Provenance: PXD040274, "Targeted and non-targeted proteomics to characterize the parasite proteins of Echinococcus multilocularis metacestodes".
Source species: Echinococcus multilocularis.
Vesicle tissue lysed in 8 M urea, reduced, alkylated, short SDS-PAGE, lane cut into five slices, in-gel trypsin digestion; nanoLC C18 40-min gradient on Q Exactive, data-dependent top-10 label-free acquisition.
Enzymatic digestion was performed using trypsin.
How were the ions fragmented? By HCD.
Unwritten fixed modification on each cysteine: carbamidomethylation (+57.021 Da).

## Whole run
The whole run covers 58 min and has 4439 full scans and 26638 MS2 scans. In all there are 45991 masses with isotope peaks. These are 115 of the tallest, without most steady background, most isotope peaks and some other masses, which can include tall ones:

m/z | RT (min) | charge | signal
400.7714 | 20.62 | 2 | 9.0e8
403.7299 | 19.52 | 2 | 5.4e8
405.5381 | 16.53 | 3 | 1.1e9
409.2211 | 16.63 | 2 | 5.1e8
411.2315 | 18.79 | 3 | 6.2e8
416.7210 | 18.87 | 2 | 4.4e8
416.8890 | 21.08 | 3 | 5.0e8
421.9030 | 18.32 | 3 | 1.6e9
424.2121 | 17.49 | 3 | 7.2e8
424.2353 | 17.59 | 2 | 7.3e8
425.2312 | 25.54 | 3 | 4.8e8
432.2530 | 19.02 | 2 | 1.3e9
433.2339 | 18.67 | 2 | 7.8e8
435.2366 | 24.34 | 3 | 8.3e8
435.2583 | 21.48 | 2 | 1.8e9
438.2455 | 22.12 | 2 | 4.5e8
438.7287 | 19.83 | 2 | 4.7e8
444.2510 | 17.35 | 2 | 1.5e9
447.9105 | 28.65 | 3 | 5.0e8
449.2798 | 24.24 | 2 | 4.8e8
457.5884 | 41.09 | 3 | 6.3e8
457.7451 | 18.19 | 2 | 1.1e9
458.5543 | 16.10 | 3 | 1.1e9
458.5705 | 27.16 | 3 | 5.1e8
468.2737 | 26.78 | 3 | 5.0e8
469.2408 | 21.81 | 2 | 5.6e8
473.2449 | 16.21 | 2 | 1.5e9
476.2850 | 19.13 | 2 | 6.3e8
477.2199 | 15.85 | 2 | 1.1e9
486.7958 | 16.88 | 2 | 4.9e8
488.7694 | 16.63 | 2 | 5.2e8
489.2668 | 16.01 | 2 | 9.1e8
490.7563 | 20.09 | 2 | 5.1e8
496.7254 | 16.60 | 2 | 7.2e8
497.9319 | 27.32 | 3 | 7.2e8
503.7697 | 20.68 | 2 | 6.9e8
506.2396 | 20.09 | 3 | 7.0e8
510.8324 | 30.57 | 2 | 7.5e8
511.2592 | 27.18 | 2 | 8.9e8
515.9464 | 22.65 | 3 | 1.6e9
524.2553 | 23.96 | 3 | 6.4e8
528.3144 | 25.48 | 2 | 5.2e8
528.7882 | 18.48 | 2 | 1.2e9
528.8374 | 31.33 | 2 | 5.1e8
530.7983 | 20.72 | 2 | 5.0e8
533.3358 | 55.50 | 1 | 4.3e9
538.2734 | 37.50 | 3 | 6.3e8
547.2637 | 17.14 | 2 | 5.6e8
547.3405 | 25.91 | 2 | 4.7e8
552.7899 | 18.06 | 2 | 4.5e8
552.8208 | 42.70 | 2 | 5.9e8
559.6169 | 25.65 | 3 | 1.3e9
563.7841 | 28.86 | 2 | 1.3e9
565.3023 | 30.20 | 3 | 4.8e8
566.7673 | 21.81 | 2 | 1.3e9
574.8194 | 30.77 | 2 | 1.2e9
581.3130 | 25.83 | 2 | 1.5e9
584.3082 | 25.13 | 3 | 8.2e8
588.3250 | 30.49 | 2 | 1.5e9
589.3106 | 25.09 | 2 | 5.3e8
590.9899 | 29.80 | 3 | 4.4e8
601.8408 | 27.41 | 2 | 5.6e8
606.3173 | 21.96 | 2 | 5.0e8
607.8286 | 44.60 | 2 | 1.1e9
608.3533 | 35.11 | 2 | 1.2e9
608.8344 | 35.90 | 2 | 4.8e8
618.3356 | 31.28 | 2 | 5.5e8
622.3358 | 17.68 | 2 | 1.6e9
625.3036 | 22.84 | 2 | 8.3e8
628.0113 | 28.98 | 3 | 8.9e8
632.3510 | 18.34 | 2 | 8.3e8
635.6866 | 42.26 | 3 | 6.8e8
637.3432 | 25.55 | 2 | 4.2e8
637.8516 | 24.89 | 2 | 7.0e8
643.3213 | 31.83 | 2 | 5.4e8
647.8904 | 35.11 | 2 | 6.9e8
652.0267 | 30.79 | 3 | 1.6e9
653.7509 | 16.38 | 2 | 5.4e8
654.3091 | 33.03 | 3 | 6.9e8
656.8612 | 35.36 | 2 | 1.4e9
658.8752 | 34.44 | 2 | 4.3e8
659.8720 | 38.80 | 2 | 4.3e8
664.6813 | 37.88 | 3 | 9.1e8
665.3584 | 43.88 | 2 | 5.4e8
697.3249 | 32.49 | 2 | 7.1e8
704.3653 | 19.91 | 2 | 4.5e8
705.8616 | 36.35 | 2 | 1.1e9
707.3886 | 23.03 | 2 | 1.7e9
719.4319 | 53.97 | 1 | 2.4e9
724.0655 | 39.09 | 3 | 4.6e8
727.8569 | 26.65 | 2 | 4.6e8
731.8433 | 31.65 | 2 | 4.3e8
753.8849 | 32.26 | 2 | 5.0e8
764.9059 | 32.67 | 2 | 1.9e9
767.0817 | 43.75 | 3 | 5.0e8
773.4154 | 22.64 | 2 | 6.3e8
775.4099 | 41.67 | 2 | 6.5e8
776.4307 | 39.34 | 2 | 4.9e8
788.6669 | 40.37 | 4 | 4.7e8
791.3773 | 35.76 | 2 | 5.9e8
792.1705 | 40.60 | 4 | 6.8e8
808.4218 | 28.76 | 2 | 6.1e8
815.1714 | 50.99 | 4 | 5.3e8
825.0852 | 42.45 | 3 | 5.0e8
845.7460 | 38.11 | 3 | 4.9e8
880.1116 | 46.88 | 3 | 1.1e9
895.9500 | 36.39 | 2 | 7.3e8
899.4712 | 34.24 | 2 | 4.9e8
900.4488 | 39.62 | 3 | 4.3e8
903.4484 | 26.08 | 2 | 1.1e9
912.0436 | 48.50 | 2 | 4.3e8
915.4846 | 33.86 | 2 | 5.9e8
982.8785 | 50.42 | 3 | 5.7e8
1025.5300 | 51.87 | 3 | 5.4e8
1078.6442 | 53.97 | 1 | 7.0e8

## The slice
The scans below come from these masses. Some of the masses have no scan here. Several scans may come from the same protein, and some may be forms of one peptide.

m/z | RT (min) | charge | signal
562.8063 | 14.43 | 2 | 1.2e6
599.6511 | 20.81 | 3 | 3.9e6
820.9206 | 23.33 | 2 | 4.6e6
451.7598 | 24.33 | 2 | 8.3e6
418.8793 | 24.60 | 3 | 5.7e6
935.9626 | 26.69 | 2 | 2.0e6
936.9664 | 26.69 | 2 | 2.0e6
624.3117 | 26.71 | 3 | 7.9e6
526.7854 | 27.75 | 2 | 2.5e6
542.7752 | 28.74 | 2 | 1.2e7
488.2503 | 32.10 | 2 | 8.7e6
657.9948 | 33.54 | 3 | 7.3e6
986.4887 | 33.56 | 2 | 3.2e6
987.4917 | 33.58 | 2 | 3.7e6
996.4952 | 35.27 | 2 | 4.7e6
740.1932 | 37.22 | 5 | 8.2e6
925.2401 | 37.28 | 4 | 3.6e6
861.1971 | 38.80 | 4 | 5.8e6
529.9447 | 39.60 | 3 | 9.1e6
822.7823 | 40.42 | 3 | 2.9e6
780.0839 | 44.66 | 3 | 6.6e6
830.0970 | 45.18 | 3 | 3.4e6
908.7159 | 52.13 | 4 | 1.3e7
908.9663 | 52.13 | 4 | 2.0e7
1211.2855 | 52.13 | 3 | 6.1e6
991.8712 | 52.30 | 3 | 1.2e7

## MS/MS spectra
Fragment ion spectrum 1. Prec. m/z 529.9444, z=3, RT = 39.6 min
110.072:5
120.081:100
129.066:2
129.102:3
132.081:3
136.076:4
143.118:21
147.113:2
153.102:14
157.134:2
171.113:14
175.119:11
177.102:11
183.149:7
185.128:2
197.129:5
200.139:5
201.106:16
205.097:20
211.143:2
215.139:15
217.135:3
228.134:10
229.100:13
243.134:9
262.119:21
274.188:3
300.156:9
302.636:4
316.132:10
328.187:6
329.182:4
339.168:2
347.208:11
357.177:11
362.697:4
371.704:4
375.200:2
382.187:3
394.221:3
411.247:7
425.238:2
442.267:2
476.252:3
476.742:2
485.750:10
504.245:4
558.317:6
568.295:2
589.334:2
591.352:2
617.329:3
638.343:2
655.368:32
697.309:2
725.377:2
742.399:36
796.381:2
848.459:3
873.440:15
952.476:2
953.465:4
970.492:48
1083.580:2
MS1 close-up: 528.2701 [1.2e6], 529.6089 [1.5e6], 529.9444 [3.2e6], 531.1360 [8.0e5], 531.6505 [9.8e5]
Candidate: FGGIEIPMSPFHVR with an M+1 precursor - confident, 99%
Protein: Filamin (EmuJ_000859700, A0A068YFL8)
Annotation: 110.072 imm(H), 120.081 imm(F), 143.118 internal GI-CO, 171.113 internal GI, 175.119 y1, 177.102 a2, 183.149 internal IP-CO, 201.106 internal PM-CO, 205.097 b2, 211.143 internal IP, 215.139 internal IE-CO, 228.134 internal GGI, 229.100 internal PM, 243.134 internal IE, 262.119 b3, 274.188 y2, 300.156 internal GIE, 316.132 internal PMS, 328.187 y5^2, 347.208 a4, 357.177 internal GGIE, 362.697 y6-H2O^2, 371.704 y6^2, 375.200 b4, 382.187 internal PFH, 394.221 y3-NH3, 411.247 y3, 476.252 a5, 476.742 y8-H2O^2, 485.750 y8^2, 504.245 b5, 558.317 y4, 589.334 a6, 617.329 b6, 638.343 y5-NH3, 655.368 y5, 697.309 internal PMSPFH, 725.377 y6-NH3, 742.399 y6, 873.440 y7, 952.476 y8-H2O, 953.465 y8-NH3, 970.492 y8, 1083.580 y9

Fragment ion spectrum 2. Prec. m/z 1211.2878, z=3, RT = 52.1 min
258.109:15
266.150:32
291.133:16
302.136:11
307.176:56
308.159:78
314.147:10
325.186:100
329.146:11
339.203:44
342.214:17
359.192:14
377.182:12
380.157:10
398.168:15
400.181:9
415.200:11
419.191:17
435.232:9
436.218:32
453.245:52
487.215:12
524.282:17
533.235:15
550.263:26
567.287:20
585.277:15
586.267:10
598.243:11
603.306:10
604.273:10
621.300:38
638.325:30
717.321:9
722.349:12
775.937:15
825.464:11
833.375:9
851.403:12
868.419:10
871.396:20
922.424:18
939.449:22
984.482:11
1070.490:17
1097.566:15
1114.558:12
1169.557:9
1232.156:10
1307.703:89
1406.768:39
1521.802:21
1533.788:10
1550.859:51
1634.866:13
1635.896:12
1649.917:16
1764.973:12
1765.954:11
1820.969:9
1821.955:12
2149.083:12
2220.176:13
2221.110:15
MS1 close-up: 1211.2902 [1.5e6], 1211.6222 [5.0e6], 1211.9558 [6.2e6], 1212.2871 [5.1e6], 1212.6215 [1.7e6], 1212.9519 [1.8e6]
Candidate: NPLQNATEAMVAAQEWLDVPLLIRPEEMIDPK - probable, 90%
Protein: Filamin (EmuJ_000859700, A0A068YFL8)
Annotation: 258.109 internal QE, 302.136 internal ATE, 307.176 b3-H2O, 308.159 b3-NH3, 314.147 internal QNA, 325.186 b3, 329.146 internal AQE, 339.203 internal PLQ, 359.192 y3, 400.181 internal AAQE, 415.200 internal WLD, 435.232 b4-H2O, 436.218 b4-NH3, 453.245 b4, 524.282 internal PLQNA, 550.263 b5-NH3, 567.287 b5, 603.306 y5, 621.300 b6-NH3, 638.325 b6, 722.349 b7-NH3, 775.937 y13^2, 825.464 y14^2, 851.403 b8-NH3, 868.419 b8, 922.424 b9-NH3, 939.449 b9, 1070.490 b10, 1114.558 y9, 1169.557 b11, 1232.156 y21^2, 1550.859 y13, 1649.917 y14, 1764.973 y15

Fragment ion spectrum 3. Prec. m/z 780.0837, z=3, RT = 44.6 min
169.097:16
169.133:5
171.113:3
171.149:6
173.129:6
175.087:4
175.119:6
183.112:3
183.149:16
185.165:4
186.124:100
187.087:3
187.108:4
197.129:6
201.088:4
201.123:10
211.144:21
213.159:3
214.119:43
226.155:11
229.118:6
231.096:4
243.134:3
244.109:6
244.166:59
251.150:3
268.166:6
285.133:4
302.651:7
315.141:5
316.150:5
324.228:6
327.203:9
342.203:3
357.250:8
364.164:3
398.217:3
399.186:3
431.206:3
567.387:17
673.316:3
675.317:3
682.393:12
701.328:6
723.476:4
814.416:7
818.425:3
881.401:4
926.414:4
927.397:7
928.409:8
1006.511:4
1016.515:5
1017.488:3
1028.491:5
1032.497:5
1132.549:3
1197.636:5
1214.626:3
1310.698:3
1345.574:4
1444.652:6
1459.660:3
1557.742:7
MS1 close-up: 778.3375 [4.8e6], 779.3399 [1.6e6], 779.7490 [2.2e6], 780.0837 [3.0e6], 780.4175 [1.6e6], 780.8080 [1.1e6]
Candidate: NVISETVFHITEEDGVPIIPK with an M+1 precursor - probable, 90%
Protein: Filamin (EmuJ_000859700, A0A068YFL8)
Annotation: 169.133 internal VP-CO, 173.129 internal IS-CO, 183.112 internal IS-H2O, 183.149 internal PI-CO, 185.165 internal VI-CO, 186.124 a2, 197.129 internal VP, 201.123 internal IS, 211.144 internal PI, 213.159 internal VI, 214.119 b2, 226.155 y2-H2O, 231.096 internal ET, 244.166 y2, 251.150 internal HI, 285.133 internal FH, 324.228 internal PII, 327.203 b3, 357.250 y3, 398.217 internal FHI, 567.387 y5, 723.476 y7, 1197.636 y11

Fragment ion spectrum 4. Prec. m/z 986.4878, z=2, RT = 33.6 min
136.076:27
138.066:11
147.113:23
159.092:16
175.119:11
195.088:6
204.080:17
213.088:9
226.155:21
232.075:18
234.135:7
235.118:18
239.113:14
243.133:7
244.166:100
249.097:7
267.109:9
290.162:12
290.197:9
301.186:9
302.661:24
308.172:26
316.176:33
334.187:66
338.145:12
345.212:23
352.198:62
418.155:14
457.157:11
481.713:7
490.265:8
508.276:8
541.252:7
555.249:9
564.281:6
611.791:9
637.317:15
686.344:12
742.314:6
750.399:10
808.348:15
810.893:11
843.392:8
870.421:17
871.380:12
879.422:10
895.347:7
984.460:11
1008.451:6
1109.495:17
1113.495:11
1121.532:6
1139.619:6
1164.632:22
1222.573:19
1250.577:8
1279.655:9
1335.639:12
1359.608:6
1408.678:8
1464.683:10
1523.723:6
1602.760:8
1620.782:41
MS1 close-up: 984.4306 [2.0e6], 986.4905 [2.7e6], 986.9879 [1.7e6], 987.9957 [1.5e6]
Candidate: ITHPDEDGPFLIEYTPK - confident, 99%
Protein: Filamin (EmuJ_000859700, A0A068YFL8)
Annotation: 136.076 imm(Y), 147.113 y1, 213.088 internal PD, 226.155 y2-H2O, 235.118 internal HP, 239.113 internal TH, 243.133 internal IE, 244.166 y2, 334.187 b3-H2O, 345.212 y3, 352.198 b3, 457.157 internal PDED, 481.713 b9^2, 490.265 y4-H2O, 508.276 y4, 555.249 b10^2, 564.281 b5, 611.791 b11^2, 637.317 y5, 750.399 y6, 808.348 b7, 810.893 y14^2, 870.421 y15-H2O^2, 879.422 y15^2, 1109.495 b10, 1164.632 y10, 1222.573 b11, 1279.655 y11, 1464.683 b13, 1523.723 y13, 1602.760 y14-H2O, 1620.782 y14

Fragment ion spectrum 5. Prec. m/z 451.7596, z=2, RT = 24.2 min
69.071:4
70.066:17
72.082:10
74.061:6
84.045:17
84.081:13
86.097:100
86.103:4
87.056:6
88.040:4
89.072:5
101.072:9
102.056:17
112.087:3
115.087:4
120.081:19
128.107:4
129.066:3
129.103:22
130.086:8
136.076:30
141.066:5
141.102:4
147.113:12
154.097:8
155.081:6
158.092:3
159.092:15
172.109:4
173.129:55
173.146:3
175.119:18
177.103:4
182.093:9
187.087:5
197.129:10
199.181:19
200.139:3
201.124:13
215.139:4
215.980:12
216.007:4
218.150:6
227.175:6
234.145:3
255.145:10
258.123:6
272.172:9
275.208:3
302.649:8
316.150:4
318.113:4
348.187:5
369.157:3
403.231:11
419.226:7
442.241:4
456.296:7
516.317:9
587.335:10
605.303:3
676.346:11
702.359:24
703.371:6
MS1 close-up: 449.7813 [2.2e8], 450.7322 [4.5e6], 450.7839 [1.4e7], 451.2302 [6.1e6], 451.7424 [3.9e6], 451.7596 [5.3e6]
Candidate: ILAWANSK - confident, 99%
Protein: Filamin (EmuJ_000859700, A0A068YFL8)
Annotation: 84.081 imm(K-NH3), 86.097 imm(L/I), 87.056 imm(N), 129.103 y1-H2O, 130.086 y1-NH3, 147.113 y1, 159.092 imm(W), 199.181 a2, 227.175 b2, 234.145 y2, 348.187 y3, 419.226 y4, 442.241 internal LAWA, 605.303 y5, 676.346 y6

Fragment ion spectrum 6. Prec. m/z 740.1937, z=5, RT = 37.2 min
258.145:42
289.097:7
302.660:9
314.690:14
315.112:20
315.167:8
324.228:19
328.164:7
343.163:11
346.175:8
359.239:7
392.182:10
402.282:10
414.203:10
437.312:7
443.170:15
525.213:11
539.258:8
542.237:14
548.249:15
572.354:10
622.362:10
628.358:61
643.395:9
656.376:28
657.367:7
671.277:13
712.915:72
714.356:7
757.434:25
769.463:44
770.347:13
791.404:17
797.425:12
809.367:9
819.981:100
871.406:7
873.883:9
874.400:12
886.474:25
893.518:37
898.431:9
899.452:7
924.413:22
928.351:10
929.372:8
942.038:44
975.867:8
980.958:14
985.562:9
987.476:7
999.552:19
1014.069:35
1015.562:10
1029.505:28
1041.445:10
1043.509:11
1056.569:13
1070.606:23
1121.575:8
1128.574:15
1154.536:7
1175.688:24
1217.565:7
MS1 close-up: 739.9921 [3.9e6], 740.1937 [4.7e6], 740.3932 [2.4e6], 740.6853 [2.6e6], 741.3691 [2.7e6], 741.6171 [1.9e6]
Candidate: GPCQVEVTCEGKPIIGSPFTILVRPTTEPEKVR with an M+2 precursor - confident, 99%
Protein: Filamin (EmuJ_000859700, A0A068YFL8)
Annotation: 258.145 internal EK, 289.097 internal CQ, 314.690 y5^2, 315.112 b3, 315.167 internal EGK, 324.228 internal PII, 328.164 internal PFT-H2O, 346.175 internal PFT, 402.282 y3, 443.170 b4, 525.213 b5-NH3, 542.237 b5, 628.358 y16^3, 656.376 y11^2, 657.367 y17^3, 671.277 b6, 712.915 y12^2, 757.434 y6, 769.463 y13^2, 770.347 b7, 819.981 y14^2, 871.406 b8, 893.518 y15^2, 898.431 b17-NH3^2, 942.038 y16^2, 975.867 y26^3, 985.562 y17^2, 1014.069 y18^2, 1056.569 y9, 1070.606 y19^2, 1175.688 y21^2

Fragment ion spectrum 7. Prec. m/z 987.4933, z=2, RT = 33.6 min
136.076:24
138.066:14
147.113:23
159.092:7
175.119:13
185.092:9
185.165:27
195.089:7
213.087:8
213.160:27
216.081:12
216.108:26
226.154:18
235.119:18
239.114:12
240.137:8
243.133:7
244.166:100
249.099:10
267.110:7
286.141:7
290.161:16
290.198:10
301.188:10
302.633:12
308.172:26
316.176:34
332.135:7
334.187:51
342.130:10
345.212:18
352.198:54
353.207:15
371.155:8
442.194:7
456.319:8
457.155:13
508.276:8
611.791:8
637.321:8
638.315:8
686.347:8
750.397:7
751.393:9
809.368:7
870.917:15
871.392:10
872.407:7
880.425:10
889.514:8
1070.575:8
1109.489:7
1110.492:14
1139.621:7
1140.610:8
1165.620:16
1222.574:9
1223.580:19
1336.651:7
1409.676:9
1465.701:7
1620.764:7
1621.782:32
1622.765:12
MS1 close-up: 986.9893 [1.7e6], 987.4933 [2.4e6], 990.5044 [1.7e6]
Candidate: ITHPDEDGPFLIEYTPK with an M+2 precursor - confident, 99%
Protein: Filamin (EmuJ_000859700, A0A068YFL8)
Annotation: 136.076 imm(Y), 147.113 y1, 226.154 y2-H2O, 244.166 y2, 334.187 b3-H2O, 342.130 internal PDE, 345.212 y3, 352.198 b3, 457.155 internal PDED, 508.276 y4, 611.791 b11^2, 637.321 y5, 750.397 y6, 870.917 y15-NH3^2, 1109.489 b10, 1110.492 b10 isotope, 1222.574 b11, 1223.580 b11 isotope, 1620.764 y14

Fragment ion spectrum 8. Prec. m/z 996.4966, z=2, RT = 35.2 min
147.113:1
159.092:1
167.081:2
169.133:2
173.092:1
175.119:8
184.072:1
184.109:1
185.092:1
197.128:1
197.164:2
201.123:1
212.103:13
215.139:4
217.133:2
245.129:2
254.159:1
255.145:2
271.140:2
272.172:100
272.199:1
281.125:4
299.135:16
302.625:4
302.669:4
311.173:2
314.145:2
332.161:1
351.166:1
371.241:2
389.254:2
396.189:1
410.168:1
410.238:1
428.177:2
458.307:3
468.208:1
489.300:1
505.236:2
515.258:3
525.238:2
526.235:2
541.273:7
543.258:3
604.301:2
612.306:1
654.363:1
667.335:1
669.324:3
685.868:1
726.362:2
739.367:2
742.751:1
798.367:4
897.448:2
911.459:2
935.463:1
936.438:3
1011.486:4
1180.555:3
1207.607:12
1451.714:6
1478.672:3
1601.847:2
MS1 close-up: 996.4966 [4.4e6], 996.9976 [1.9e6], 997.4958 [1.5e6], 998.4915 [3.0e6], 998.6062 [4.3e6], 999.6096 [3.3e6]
Candidate: EIPNSPFPVNVEGAPGDPR - confident, 99%
Protein: Filamin (EmuJ_000859700, A0A068YFL8)
Annotation: 167.081 internal SP-H2O, 169.133 internal PV-CO, 175.119 y1, 184.109 internal PN-CO, 185.092 internal SP, 197.128 internal PV, 212.103 internal PN, 215.139 a2, 217.133 internal PF-CO, 245.129 internal PF, 254.159 y2-H2O, 255.145 y2-NH3, 272.172 y2, 281.125 internal PNS-H2O, 299.135 internal PNS, 311.173 internal PVN, 332.161 internal SPF, 396.189 internal PNSP, 410.238 internal PVNV, 541.273 y5, 543.258 internal PNSPF, 604.301 y12^2, 612.306 y6, 654.363 internal PFPVNV, 669.324 y7, 726.362 y14^2, 798.367 y8, 897.448 y9, 1011.486 y10, 1207.607 y12, 1451.714 b14

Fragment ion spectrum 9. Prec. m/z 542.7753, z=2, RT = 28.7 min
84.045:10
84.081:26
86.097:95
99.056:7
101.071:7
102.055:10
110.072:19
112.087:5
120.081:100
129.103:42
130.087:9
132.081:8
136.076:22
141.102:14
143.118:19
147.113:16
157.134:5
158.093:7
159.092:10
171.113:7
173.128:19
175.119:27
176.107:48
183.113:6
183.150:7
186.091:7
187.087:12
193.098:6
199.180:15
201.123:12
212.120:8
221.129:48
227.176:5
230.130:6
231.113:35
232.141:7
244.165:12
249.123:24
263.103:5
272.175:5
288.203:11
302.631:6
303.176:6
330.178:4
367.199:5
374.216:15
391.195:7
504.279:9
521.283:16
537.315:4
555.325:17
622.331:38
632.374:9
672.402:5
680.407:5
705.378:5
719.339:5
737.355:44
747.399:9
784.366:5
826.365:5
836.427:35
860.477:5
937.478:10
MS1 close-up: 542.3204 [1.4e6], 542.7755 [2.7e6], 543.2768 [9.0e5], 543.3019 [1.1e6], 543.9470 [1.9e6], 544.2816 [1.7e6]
Candidate: FTVDTFAAGR - confident, 99%
Protein: Filamin (EmuJ_000859700, A0A068YFL8)
Annotation: 112.087 imm(R-NH3), 120.081 imm(F), 158.093 y1-NH3, 173.128 internal TV-CO, 175.119 y1, 183.113 internal TV-H2O, 201.123 internal TV, 221.129 a2, 231.113 b2-H2O, 232.141 y2, 249.123 b2, 303.176 y3, 330.178 b3-H2O, 374.216 y4, 391.195 internal TFAA, 521.283 y5, 622.331 y6, 737.355 y7, 836.427 y8, 937.478 y9

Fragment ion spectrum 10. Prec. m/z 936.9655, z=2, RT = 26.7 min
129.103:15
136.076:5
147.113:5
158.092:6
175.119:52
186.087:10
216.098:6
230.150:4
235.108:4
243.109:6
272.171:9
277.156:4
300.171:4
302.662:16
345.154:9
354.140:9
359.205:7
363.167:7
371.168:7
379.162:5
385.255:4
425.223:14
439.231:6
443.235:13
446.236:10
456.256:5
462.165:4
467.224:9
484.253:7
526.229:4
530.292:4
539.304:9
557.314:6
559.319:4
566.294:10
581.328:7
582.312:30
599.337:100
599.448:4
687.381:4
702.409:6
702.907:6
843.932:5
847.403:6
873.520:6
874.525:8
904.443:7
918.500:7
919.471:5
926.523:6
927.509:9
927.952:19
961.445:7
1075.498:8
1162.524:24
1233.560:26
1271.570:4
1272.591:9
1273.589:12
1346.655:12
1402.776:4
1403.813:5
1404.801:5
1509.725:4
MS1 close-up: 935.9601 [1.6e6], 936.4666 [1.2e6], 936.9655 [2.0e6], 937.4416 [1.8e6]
Candidate: NAGAGLVSCDVIDPNGRR with an M+2 precursor - probable, 90%
Protein: Filamin (EmuJ_000859700, A0A068YFL8)
Annotation: 158.092 a2, 175.119 y1, 186.087 b2, 243.109 b3, 354.140 b5-NH3, 371.168 b5, 425.223 internal PNGR, 456.256 a6, 462.165 internal VSCD, 467.224 b6-NH3, 484.253 b6, 566.294 b7-NH3, 582.312 y5-NH3, 599.337 y5, 926.523 y8, 1271.570 y11-NH3, 1272.591 b13, 1273.589 b13 isotope

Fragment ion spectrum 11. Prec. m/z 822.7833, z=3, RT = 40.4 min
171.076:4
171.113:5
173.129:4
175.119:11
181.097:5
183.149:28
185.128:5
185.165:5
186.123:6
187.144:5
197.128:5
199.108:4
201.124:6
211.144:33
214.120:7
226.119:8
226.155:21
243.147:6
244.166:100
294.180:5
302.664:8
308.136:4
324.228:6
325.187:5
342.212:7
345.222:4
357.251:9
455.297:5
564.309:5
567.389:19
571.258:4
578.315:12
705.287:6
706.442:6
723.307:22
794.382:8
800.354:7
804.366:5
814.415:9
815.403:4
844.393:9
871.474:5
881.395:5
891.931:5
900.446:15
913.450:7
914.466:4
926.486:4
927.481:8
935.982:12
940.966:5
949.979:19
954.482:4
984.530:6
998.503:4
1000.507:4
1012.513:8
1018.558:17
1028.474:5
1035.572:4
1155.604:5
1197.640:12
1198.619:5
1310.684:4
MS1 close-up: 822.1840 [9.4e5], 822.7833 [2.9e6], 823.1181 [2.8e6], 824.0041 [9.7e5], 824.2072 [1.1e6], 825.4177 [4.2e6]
Candidate: KNVISETVFHITEEDGVPIIPK with an M+1 precursor - confident, 99%
Protein: Filamin (EmuJ_000859700, A0A068YFL8)
Annotation: 173.129 internal IS-CO, 183.149 internal PI-CO, 186.123 internal NV-CO, 197.128 internal VP, 201.124 internal IS, 211.144 internal PI, 214.120 internal NV, 226.119 b2-NH3, 226.155 y2-H2O, 243.147 b2, 244.166 y2, 324.228 internal PII, 325.187 b3-NH3, 342.212 b3, 357.251 y3, 455.297 b4, 567.389 y5, 578.315 b10^2, 706.442 y7-NH3, 814.415 b14^2, 871.474 b8, 891.931 b16-NH3^2, 900.446 b16^2, 940.966 b17-H2O^2, 949.979 b17^2, 998.503 b18^2, 1018.558 b9, 1155.604 b10, 1197.640 y11

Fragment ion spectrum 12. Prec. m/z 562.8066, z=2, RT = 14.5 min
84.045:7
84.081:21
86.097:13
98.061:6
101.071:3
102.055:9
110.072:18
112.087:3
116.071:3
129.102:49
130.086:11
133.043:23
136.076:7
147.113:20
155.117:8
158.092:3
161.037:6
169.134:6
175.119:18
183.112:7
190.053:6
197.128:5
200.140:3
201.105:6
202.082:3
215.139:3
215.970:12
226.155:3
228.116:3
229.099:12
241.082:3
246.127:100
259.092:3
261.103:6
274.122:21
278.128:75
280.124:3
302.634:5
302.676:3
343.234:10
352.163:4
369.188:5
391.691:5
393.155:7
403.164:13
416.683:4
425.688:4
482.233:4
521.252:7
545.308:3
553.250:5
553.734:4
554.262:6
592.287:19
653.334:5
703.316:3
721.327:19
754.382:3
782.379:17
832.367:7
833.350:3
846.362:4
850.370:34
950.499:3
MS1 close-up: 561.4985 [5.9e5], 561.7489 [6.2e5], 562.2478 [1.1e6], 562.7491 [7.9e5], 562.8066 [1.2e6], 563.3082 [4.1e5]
Candidate: RPDGQVEPVK - probable, 90%
Protein: Filamin (EmuJ_000859700, A0A068YFL8)
Annotation: 84.045 imm(E-H2O), 84.081 imm(K-NH3), 101.071 imm(Q), 102.055 imm(E), 112.087 imm(R-NH3), 129.102 y1-H2O, 130.086 y1-NH3, 147.113 y1, 343.234 y3, 352.163 b3-NH3, 369.188 b3, 391.691 b7^2, 554.262 b5, 653.334 b6, 754.382 a7, 782.379 b7, 950.499 y9-H2O

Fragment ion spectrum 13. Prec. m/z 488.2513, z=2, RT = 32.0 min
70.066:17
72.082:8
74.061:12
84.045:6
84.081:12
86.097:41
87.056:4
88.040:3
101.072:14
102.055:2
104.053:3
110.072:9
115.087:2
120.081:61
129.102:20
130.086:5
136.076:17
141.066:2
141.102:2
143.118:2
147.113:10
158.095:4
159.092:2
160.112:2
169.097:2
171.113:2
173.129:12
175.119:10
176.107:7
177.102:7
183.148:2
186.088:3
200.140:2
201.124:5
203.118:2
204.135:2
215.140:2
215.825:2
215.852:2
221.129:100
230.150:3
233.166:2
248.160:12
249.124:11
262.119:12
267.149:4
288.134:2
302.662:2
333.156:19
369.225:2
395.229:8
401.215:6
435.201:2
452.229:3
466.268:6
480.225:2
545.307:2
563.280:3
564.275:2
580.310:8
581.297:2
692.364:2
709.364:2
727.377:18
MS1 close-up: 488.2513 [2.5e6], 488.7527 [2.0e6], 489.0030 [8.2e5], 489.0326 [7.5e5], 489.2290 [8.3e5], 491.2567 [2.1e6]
Candidate: TFFNAFTK - confident, 99%
Protein: Filamin (EmuJ_000859700, A0A068YFL8)
Annotation: 74.061 a1, 84.081 imm(K-NH3), 87.056 imm(N), 120.081 imm(F), 129.102 y1-H2O, 130.086 y1-NH3, 147.113 y1, 186.088 internal NA, 221.129 a2, 230.150 y2-H2O, 248.160 y2, 249.124 b2, 262.119 internal FN, 333.156 internal FNA, 395.229 y3, 466.268 y4, 480.225 internal FFNA, 563.280 y5-NH3, 580.310 y5, 709.364 y6-H2O, 727.377 y6

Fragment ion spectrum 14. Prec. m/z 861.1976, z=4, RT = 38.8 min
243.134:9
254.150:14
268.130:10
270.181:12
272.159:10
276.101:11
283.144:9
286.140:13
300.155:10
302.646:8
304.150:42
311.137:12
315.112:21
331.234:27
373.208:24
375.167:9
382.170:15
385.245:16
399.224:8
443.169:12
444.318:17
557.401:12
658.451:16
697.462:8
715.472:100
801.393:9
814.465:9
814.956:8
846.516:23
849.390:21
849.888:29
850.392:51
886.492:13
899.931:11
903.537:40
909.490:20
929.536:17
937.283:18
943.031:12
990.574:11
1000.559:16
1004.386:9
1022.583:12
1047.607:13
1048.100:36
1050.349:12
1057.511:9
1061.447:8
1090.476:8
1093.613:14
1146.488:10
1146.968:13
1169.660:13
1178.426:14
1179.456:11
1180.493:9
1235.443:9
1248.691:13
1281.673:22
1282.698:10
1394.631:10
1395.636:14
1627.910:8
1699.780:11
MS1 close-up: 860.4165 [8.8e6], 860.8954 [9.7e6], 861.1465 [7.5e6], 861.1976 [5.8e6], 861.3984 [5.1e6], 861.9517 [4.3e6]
Candidate: GPCQVEVTCEGKPIIGSPFTILVRPTTEPEK with an M+2 precursor - probable, 90%
Protein: Filamin (EmuJ_000859700, A0A068YFL8)
Annotation: 315.112 b3, 373.208 y3, 443.169 b4, 801.393 y7, 814.465 y14^2, 886.492 y16^2, 943.031 y17^2, 990.574 y18-H2O^2, 1048.100 y19^2, 1169.660 y10, 1627.910 y14

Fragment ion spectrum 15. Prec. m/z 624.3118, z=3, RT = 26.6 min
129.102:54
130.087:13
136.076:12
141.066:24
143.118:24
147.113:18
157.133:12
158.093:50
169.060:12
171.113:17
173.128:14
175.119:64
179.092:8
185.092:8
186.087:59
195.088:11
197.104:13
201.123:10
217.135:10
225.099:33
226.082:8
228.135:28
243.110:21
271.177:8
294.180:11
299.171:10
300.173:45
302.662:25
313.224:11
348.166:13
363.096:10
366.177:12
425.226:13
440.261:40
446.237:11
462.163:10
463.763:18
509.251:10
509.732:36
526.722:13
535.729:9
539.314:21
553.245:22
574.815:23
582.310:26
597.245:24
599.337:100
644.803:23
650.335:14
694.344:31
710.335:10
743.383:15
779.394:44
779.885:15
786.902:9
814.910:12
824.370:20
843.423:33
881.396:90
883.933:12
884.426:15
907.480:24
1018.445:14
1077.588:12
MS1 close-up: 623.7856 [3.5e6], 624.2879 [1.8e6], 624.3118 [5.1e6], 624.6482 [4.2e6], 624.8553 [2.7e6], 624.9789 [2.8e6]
Candidate: NAGAGLVSCDVIDPNGRR - probable, 90%
Protein: Filamin (EmuJ_000859700, A0A068YFL8)
Annotation: 143.118 internal GL-CO, 158.093 a2, 169.060 b2-NH3, 171.113 internal GL, 175.119 y1, 186.087 b2, 225.099 b3-H2O, 226.082 b3-NH3, 243.110 b3, 299.171 internal GAGL, 300.173 y5^2, 363.096 internal SCD, 425.226 internal PNGR, 462.163 internal VSCD, 463.763 y8^2, 582.310 y5-NH3, 599.337 y5, 644.803 y11^2, 694.344 y12^2, 779.394 y14^2, 814.910 y15^2, 843.423 y16^2

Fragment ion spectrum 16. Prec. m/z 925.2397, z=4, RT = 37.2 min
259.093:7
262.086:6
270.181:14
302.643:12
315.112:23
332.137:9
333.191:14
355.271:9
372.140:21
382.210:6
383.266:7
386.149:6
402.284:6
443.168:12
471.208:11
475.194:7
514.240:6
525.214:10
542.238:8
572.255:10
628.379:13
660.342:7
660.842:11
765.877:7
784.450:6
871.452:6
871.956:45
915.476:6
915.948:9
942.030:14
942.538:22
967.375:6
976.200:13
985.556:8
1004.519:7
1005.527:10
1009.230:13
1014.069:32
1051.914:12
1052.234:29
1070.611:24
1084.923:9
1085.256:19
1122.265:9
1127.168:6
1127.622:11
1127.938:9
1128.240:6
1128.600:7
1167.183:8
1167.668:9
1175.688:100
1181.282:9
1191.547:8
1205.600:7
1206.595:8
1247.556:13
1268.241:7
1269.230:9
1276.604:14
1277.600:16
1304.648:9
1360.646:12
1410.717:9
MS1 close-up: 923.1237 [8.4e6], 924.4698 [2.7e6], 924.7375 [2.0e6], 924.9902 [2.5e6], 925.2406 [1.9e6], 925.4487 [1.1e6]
Candidate: GPCQVEVTCEGKPIIGSPFTILVRPTTEPEKVR with an M+3 precursor - probable, 90%
Protein: Filamin (EmuJ_000859700, A0A068YFL8)
Annotation: 315.112 b3, 386.149 internal PCQ, 402.284 y3, 443.168 b4, 475.194 internal CEGK, 525.214 b5-NH3, 542.238 b5, 628.379 y5, 942.030 y16^2, 942.538 y16^2 isotope, 985.556 y17^2, 1014.069 y18^2, 1051.914 y28^3, 1070.611 y19^2, 1084.923 y29^3, 1085.256 y29^3 isotope, 1127.168 y20^2, 1127.622 y30^3, 1167.183 y21-NH3^2, 1175.688 y21^2, 1268.241 y23^2, 1410.717 b26-NH3^2

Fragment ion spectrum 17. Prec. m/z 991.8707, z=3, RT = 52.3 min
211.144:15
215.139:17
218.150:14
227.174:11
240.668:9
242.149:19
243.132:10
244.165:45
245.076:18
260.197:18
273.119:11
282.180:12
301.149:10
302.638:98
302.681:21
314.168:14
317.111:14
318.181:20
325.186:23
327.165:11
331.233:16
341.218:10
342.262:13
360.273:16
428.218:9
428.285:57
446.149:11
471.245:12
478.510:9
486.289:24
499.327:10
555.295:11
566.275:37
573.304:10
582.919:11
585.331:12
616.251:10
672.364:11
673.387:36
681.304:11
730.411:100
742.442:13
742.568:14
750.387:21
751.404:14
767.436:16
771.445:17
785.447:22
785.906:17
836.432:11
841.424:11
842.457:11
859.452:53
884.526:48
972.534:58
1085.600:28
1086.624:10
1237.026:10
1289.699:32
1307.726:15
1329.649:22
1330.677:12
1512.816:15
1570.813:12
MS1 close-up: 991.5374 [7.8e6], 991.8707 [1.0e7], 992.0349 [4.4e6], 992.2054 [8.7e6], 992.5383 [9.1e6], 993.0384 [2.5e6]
Candidate: IPNLFTVVSNDELGAIGFLIEGPSSAAIK with an M+1 precursor - confident, 99%
Protein: Filamin (EmuJ_000859700, A0A068YFL8)
Annotation: 211.144 b2, 242.149 internal LGA, 260.197 y2, 301.149 internal VSN, 317.111 internal SND, 318.181 internal IGF, 325.186 b3, 331.233 y3, 446.149 internal SNDE, 573.304 internal PNLFT, 585.331 b5, 673.387 y7, 730.411 y8, 767.436 b7-H2O, 785.447 b7, 859.452 y9, 884.526 b8, 972.534 y10, 1085.600 b10, 1289.699 y13, 1329.649 b12, 1512.816 y16-H2O, 1570.813 b15

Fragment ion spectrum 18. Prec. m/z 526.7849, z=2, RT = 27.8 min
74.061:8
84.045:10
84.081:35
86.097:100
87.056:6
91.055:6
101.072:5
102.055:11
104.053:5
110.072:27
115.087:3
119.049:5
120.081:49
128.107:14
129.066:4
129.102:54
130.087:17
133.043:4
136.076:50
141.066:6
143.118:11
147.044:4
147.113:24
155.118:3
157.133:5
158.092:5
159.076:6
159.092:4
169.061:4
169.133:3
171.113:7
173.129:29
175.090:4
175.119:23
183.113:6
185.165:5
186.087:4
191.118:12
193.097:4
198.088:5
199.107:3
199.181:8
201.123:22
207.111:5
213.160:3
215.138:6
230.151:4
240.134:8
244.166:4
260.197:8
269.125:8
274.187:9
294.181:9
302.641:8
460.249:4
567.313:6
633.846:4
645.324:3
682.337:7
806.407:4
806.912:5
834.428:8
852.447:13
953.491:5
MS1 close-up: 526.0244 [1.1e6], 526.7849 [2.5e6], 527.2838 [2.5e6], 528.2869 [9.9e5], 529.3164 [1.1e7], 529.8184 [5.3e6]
Candidate: VTGLDSSVFK - confident, 99%
Protein: Filamin (EmuJ_000859700, A0A068YFL8)
Annotation: 74.061 imm(T), 84.081 imm(K-NH3), 86.097 imm(L/I), 120.081 imm(F), 129.102 y1-H2O, 130.087 y1-NH3, 141.066 internal TG-H2O, 143.118 internal GL-CO, 147.113 y1, 159.076 internal TG, 171.113 internal GL, 173.129 a2, 183.113 b2-H2O, 201.123 b2, 230.151 a3, 240.134 b3-H2O, 294.181 y2, 567.313 y5, 682.337 y6, 834.428 y8-H2O, 852.447 y8, 953.491 y9

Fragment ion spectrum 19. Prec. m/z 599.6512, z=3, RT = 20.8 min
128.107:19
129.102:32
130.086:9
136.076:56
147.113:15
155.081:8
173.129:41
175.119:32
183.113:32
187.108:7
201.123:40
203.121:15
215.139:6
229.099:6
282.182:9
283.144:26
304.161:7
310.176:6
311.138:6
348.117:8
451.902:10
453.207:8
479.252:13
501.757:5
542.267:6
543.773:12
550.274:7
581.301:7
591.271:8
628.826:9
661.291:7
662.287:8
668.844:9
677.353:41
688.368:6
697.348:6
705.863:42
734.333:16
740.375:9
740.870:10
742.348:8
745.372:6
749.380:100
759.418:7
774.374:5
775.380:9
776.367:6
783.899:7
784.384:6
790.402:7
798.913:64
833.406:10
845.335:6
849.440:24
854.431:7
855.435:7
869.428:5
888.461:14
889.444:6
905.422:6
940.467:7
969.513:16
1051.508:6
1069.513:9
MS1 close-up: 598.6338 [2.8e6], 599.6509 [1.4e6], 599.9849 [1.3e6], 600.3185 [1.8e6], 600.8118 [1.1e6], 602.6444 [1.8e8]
Candidate: VTVSGPGIEANGGNGVGRR - confident, 99%
Protein: Filamin (EmuJ_000859700, A0A068YFL8)
Annotation: 155.081 internal GP, 173.129 a2, 175.119 y1, 183.113 b2-H2O, 187.108 internal VS, 201.123 b2, 282.182 b3-H2O, 479.252 y10^2, 543.773 y11^2, 628.826 y13^2, 668.844 y14-NH3^2, 677.353 y14^2, 697.348 y15-NH3^2, 705.863 y15^2, 740.375 y16-H2O^2, 740.870 y16-NH3^2, 749.380 y16^2, 790.402 y17-NH3^2, 798.913 y17^2, 849.440 y18^2, 869.428 y9-NH3, 940.467 y10-NH3, 1069.513 y11-NH3

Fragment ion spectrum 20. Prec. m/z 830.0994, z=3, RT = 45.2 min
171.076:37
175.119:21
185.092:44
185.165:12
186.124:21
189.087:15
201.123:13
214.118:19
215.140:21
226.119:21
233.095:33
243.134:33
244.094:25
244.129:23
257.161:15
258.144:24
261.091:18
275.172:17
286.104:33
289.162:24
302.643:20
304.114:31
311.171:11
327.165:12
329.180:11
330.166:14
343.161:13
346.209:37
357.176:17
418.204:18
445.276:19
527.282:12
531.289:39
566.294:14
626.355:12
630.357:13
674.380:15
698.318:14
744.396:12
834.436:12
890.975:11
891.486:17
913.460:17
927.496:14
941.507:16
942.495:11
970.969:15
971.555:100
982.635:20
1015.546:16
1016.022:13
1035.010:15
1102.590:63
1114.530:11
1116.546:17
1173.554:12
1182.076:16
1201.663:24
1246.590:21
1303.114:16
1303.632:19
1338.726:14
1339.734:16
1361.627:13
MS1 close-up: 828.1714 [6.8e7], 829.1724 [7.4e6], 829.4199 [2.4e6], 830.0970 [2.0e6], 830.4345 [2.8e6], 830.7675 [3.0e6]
Candidate: GVSTDFTIDLTHVMPSLTQVAQK - confident, 99%
Protein: Filamin (EmuJ_000859700, A0A068YFL8)
Annotation: 226.119 b3-H2O, 244.129 b3, 257.161 y2-H2O, 258.144 y2-NH3, 275.172 y2, 286.104 internal STD-H2O, 304.114 internal STD, 327.165 b4-H2O, 329.180 y3-NH3, 330.166 internal TID, 346.209 y3, 445.276 y4, 527.282 internal PSLTQ, 674.380 y6, 834.436 y15^2, 890.975 y16^2, 941.507 y17^2, 971.555 y9, 1102.590 y10, 1201.663 y11, 1338.726 y12, 1339.734 y12 isotope

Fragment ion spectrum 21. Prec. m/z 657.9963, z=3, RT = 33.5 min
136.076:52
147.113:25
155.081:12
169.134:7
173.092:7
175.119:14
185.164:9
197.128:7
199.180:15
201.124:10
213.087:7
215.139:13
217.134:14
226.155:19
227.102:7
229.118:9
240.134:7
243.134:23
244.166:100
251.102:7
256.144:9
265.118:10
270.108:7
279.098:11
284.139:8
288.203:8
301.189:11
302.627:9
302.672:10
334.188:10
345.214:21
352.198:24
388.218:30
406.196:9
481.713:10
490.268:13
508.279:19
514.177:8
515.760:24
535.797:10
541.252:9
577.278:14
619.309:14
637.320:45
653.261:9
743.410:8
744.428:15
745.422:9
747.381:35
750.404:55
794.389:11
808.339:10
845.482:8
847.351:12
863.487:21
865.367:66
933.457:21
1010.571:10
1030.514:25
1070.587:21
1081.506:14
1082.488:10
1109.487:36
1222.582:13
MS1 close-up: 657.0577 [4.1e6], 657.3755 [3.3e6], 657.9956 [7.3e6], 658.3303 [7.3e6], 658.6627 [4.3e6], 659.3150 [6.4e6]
Same neutral mass as scan 4, in a different charge state and at about the same time. Shared peaks include scan 4's b10, b11, y1, y2, y3, y4, y5 and y6.
Candidate: ITHPDEDGPFLIEYTPK - confident, 99%
Protein: Filamin (EmuJ_000859700, A0A068YFL8)
Annotation: 136.076 imm(Y), 147.113 y1, 155.081 internal GP, 197.128 b2-H2O, 213.087 internal PD, 215.139 b2, 226.155 y2-H2O, 243.134 internal IE, 244.166 y2, 265.118 internal YT, 270.108 internal DGP, 334.188 b3-H2O, 345.214 y3, 352.198 b3, 406.196 internal IEY, 481.713 b9^2, 490.268 y4-H2O, 508.279 y4, 514.177 internal PDEDG, 619.309 y5-H2O, 637.320 y5, 750.404 y6, 845.482 y7-H2O, 847.351 b8-H2O, 863.487 y7, 865.367 b8, 1109.487 b10, 1222.582 b11

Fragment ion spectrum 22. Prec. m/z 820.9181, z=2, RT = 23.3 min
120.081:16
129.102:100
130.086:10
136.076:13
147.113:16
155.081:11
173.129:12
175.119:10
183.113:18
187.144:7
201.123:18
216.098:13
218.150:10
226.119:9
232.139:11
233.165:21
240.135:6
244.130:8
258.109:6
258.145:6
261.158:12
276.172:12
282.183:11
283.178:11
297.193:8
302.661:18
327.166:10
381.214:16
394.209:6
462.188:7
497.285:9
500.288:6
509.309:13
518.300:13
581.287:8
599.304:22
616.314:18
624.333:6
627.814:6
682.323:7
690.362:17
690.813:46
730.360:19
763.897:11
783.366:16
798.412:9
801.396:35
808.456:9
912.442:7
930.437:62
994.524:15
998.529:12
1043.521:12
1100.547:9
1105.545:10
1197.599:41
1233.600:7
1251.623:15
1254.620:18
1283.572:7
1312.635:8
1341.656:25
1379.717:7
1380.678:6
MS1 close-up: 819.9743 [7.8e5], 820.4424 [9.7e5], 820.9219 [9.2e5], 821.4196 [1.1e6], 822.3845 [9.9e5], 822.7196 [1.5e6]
Relative to scan 19, the neutral mass is about 156.11 Da lighter. Recurring here: scan 19's b2 and y1. Shifted by that mass, divided by the ion's charge: that scan's y14^2 to 599.304 (y13^2 here), y15^2 to 627.814 (y14^2 here).
Candidate: VTVSGPGIEANGGNGVGR - confident, 99%
Protein: Filamin (EmuJ_000859700, A0A068YFL8)
Annotation: 173.129 a2, 175.119 y1, 183.113 b2-H2O, 201.123 b2, 226.119 internal VSG-H2O, 232.139 y2, 244.130 internal VSG, 282.183 b3-H2O, 599.304 y13^2, 616.314 y7, 627.814 y14^2, 730.360 y8, 801.396 y9, 930.437 y10, 1043.521 y11, 1100.547 y12, 1197.599 y13, 1254.620 y14, 1341.656 y15

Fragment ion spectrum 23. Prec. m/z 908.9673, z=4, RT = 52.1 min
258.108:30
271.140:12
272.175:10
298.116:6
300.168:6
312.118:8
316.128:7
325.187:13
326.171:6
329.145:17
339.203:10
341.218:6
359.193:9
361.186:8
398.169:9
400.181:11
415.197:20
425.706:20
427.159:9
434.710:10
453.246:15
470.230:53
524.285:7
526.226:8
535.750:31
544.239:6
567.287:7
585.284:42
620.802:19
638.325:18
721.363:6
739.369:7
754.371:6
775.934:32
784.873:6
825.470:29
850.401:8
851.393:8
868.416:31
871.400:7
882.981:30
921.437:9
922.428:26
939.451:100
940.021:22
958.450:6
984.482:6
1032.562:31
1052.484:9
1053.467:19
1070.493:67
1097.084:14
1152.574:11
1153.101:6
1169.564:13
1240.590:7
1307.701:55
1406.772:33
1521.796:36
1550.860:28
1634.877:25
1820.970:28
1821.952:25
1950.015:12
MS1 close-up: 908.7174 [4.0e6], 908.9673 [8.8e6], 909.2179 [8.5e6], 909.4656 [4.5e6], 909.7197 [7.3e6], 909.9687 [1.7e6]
Candidate: NPLQNATEAMVAAQEWLDVPLLIRPEEMIDPK with an M+1 precursor - likely, 65%; or PNLQNATEAMVAAQEWLDVPLLIRPEEMIDPK with an M+1 precursor - unlikely, 35%
Protein: Filamin (EmuJ_000859700, A0A068YFL8), if the peptide is right
Annotation under the best match: 258.108 internal QE, 271.140 internal AAQ, 272.175 internal WL-CO, 298.116 internal EW-H2O, 300.168 internal WL, 316.128 internal EW, 325.187 b3, 326.171 internal IDP, 329.145 internal AQE, 339.203 internal PLQ, 359.193 y3, 400.181 internal AAQE, 415.197 internal WLD, 453.246 b4, 524.285 internal PLQNA, 544.239 internal EWLD, 567.287 b5, 638.325 b6, 721.363 b7-H2O, 739.369 b7, 775.934 y13^2, 825.470 y14^2, 850.401 b8-H2O, 851.393 b8-NH3, 868.416 b8, 882.981 y15^2, 921.437 b9-H2O, 922.428 b9-NH3, 939.451 b9, 958.450 y8, 1032.562 y17^2, 1052.484 b10-H2O, 1053.467 b10-NH3, 1070.493 b10, 1097.084 y18^2, 1169.564 b11, 1240.590 b12, 1550.860 y13

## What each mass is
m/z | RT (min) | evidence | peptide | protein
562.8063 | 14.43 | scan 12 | RPDGQVEPVK | Filamin (A0A068YFL8)
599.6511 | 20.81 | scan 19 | VTVSGPGIEANGGNGVGRR | Filamin (A0A068YFL8)
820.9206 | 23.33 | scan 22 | VTVSGPGIEANGGNGVGR | Filamin (A0A068YFL8)
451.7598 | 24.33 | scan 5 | ILAWANSK | Filamin (A0A068YFL8)
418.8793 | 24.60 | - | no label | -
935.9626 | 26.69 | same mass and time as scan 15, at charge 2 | NAGAGLVSCDVIDPNGRR | Filamin (A0A068YFL8)
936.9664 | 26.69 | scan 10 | NAGAGLVSCDVIDPNGRR with an M+2 precursor | Filamin (A0A068YFL8)
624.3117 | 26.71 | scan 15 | NAGAGLVSCDVIDPNGRR | Filamin (A0A068YFL8)
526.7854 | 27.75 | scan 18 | VTGLDSSVFK | Filamin (A0A068YFL8)
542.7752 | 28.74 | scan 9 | FTVDTFAAGR | Filamin (A0A068YFL8)
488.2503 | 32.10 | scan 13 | TFFNAFTK | Filamin (A0A068YFL8)
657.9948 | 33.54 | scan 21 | ITHPDEDGPFLIEYTPK | Filamin (A0A068YFL8)
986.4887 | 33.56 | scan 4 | ITHPDEDGPFLIEYTPK | Filamin (A0A068YFL8)
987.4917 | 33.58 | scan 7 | ITHPDEDGPFLIEYTPK with an M+2 precursor | Filamin (A0A068YFL8)
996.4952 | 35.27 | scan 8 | EIPNSPFPVNVEGAPGDPR | Filamin (A0A068YFL8)
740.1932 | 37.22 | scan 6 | GPCQVEVTCEGKPIIGSPFTILVRPTTEPEKVR with an M+2 precursor | Filamin (A0A068YFL8)
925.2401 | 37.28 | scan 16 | GPCQVEVTCEGKPIIGSPFTILVRPTTEPEKVR with an M+3 precursor | Filamin (A0A068YFL8)
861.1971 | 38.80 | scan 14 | GPCQVEVTCEGKPIIGSPFTILVRPTTEPEK with an M+2 precursor | Filamin (A0A068YFL8)
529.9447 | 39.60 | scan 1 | FGGIEIPMSPFHVR with an M+1 precursor | Filamin (A0A068YFL8)
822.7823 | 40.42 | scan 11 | KNVISETVFHITEEDGVPIIPK with an M+1 precursor | Filamin (A0A068YFL8)
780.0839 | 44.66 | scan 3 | NVISETVFHITEEDGVPIIPK with an M+1 precursor | Filamin (A0A068YFL8)
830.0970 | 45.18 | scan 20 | GVSTDFTIDLTHVMPSLTQVAQK | Filamin (A0A068YFL8)
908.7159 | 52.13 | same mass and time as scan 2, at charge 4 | NPLQNATEAMVAAQEWLDVPLLIRPEEMIDPK | Filamin (A0A068YFL8)
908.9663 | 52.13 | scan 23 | NPLQNATEAMVAAQEWLDVPLLIRPEEMIDPK with an M+1 precursor (uncertain) | Filamin (A0A068YFL8), if the peptide is right
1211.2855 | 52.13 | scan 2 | NPLQNATEAMVAAQEWLDVPLLIRPEEMIDPK | Filamin (A0A068YFL8)
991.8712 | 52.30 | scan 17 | IPNLFTVVSNDELGAIGFLIEGPSSAAIK with an M+1 precursor | Filamin (A0A068YFL8)

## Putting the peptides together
- Scans 1, 2, 3, 4, 5, 6, 7, 8, 9, 10, 11, 12, 13, 14, 15, 16, 17, 18, 19, 20, 21 and 22: 18 peptides of Filamin (EmuJ_000859700, A0A068YFL8). These scans cover residues 149-156, 197-228, 281-290, 341-359, 361-405, 412-428, 501-510, 573-601, 670-692, 798-819, 872-881, 1041-1054 and 1133-1165 of its 2346 residues. Scan 23 may belong here too.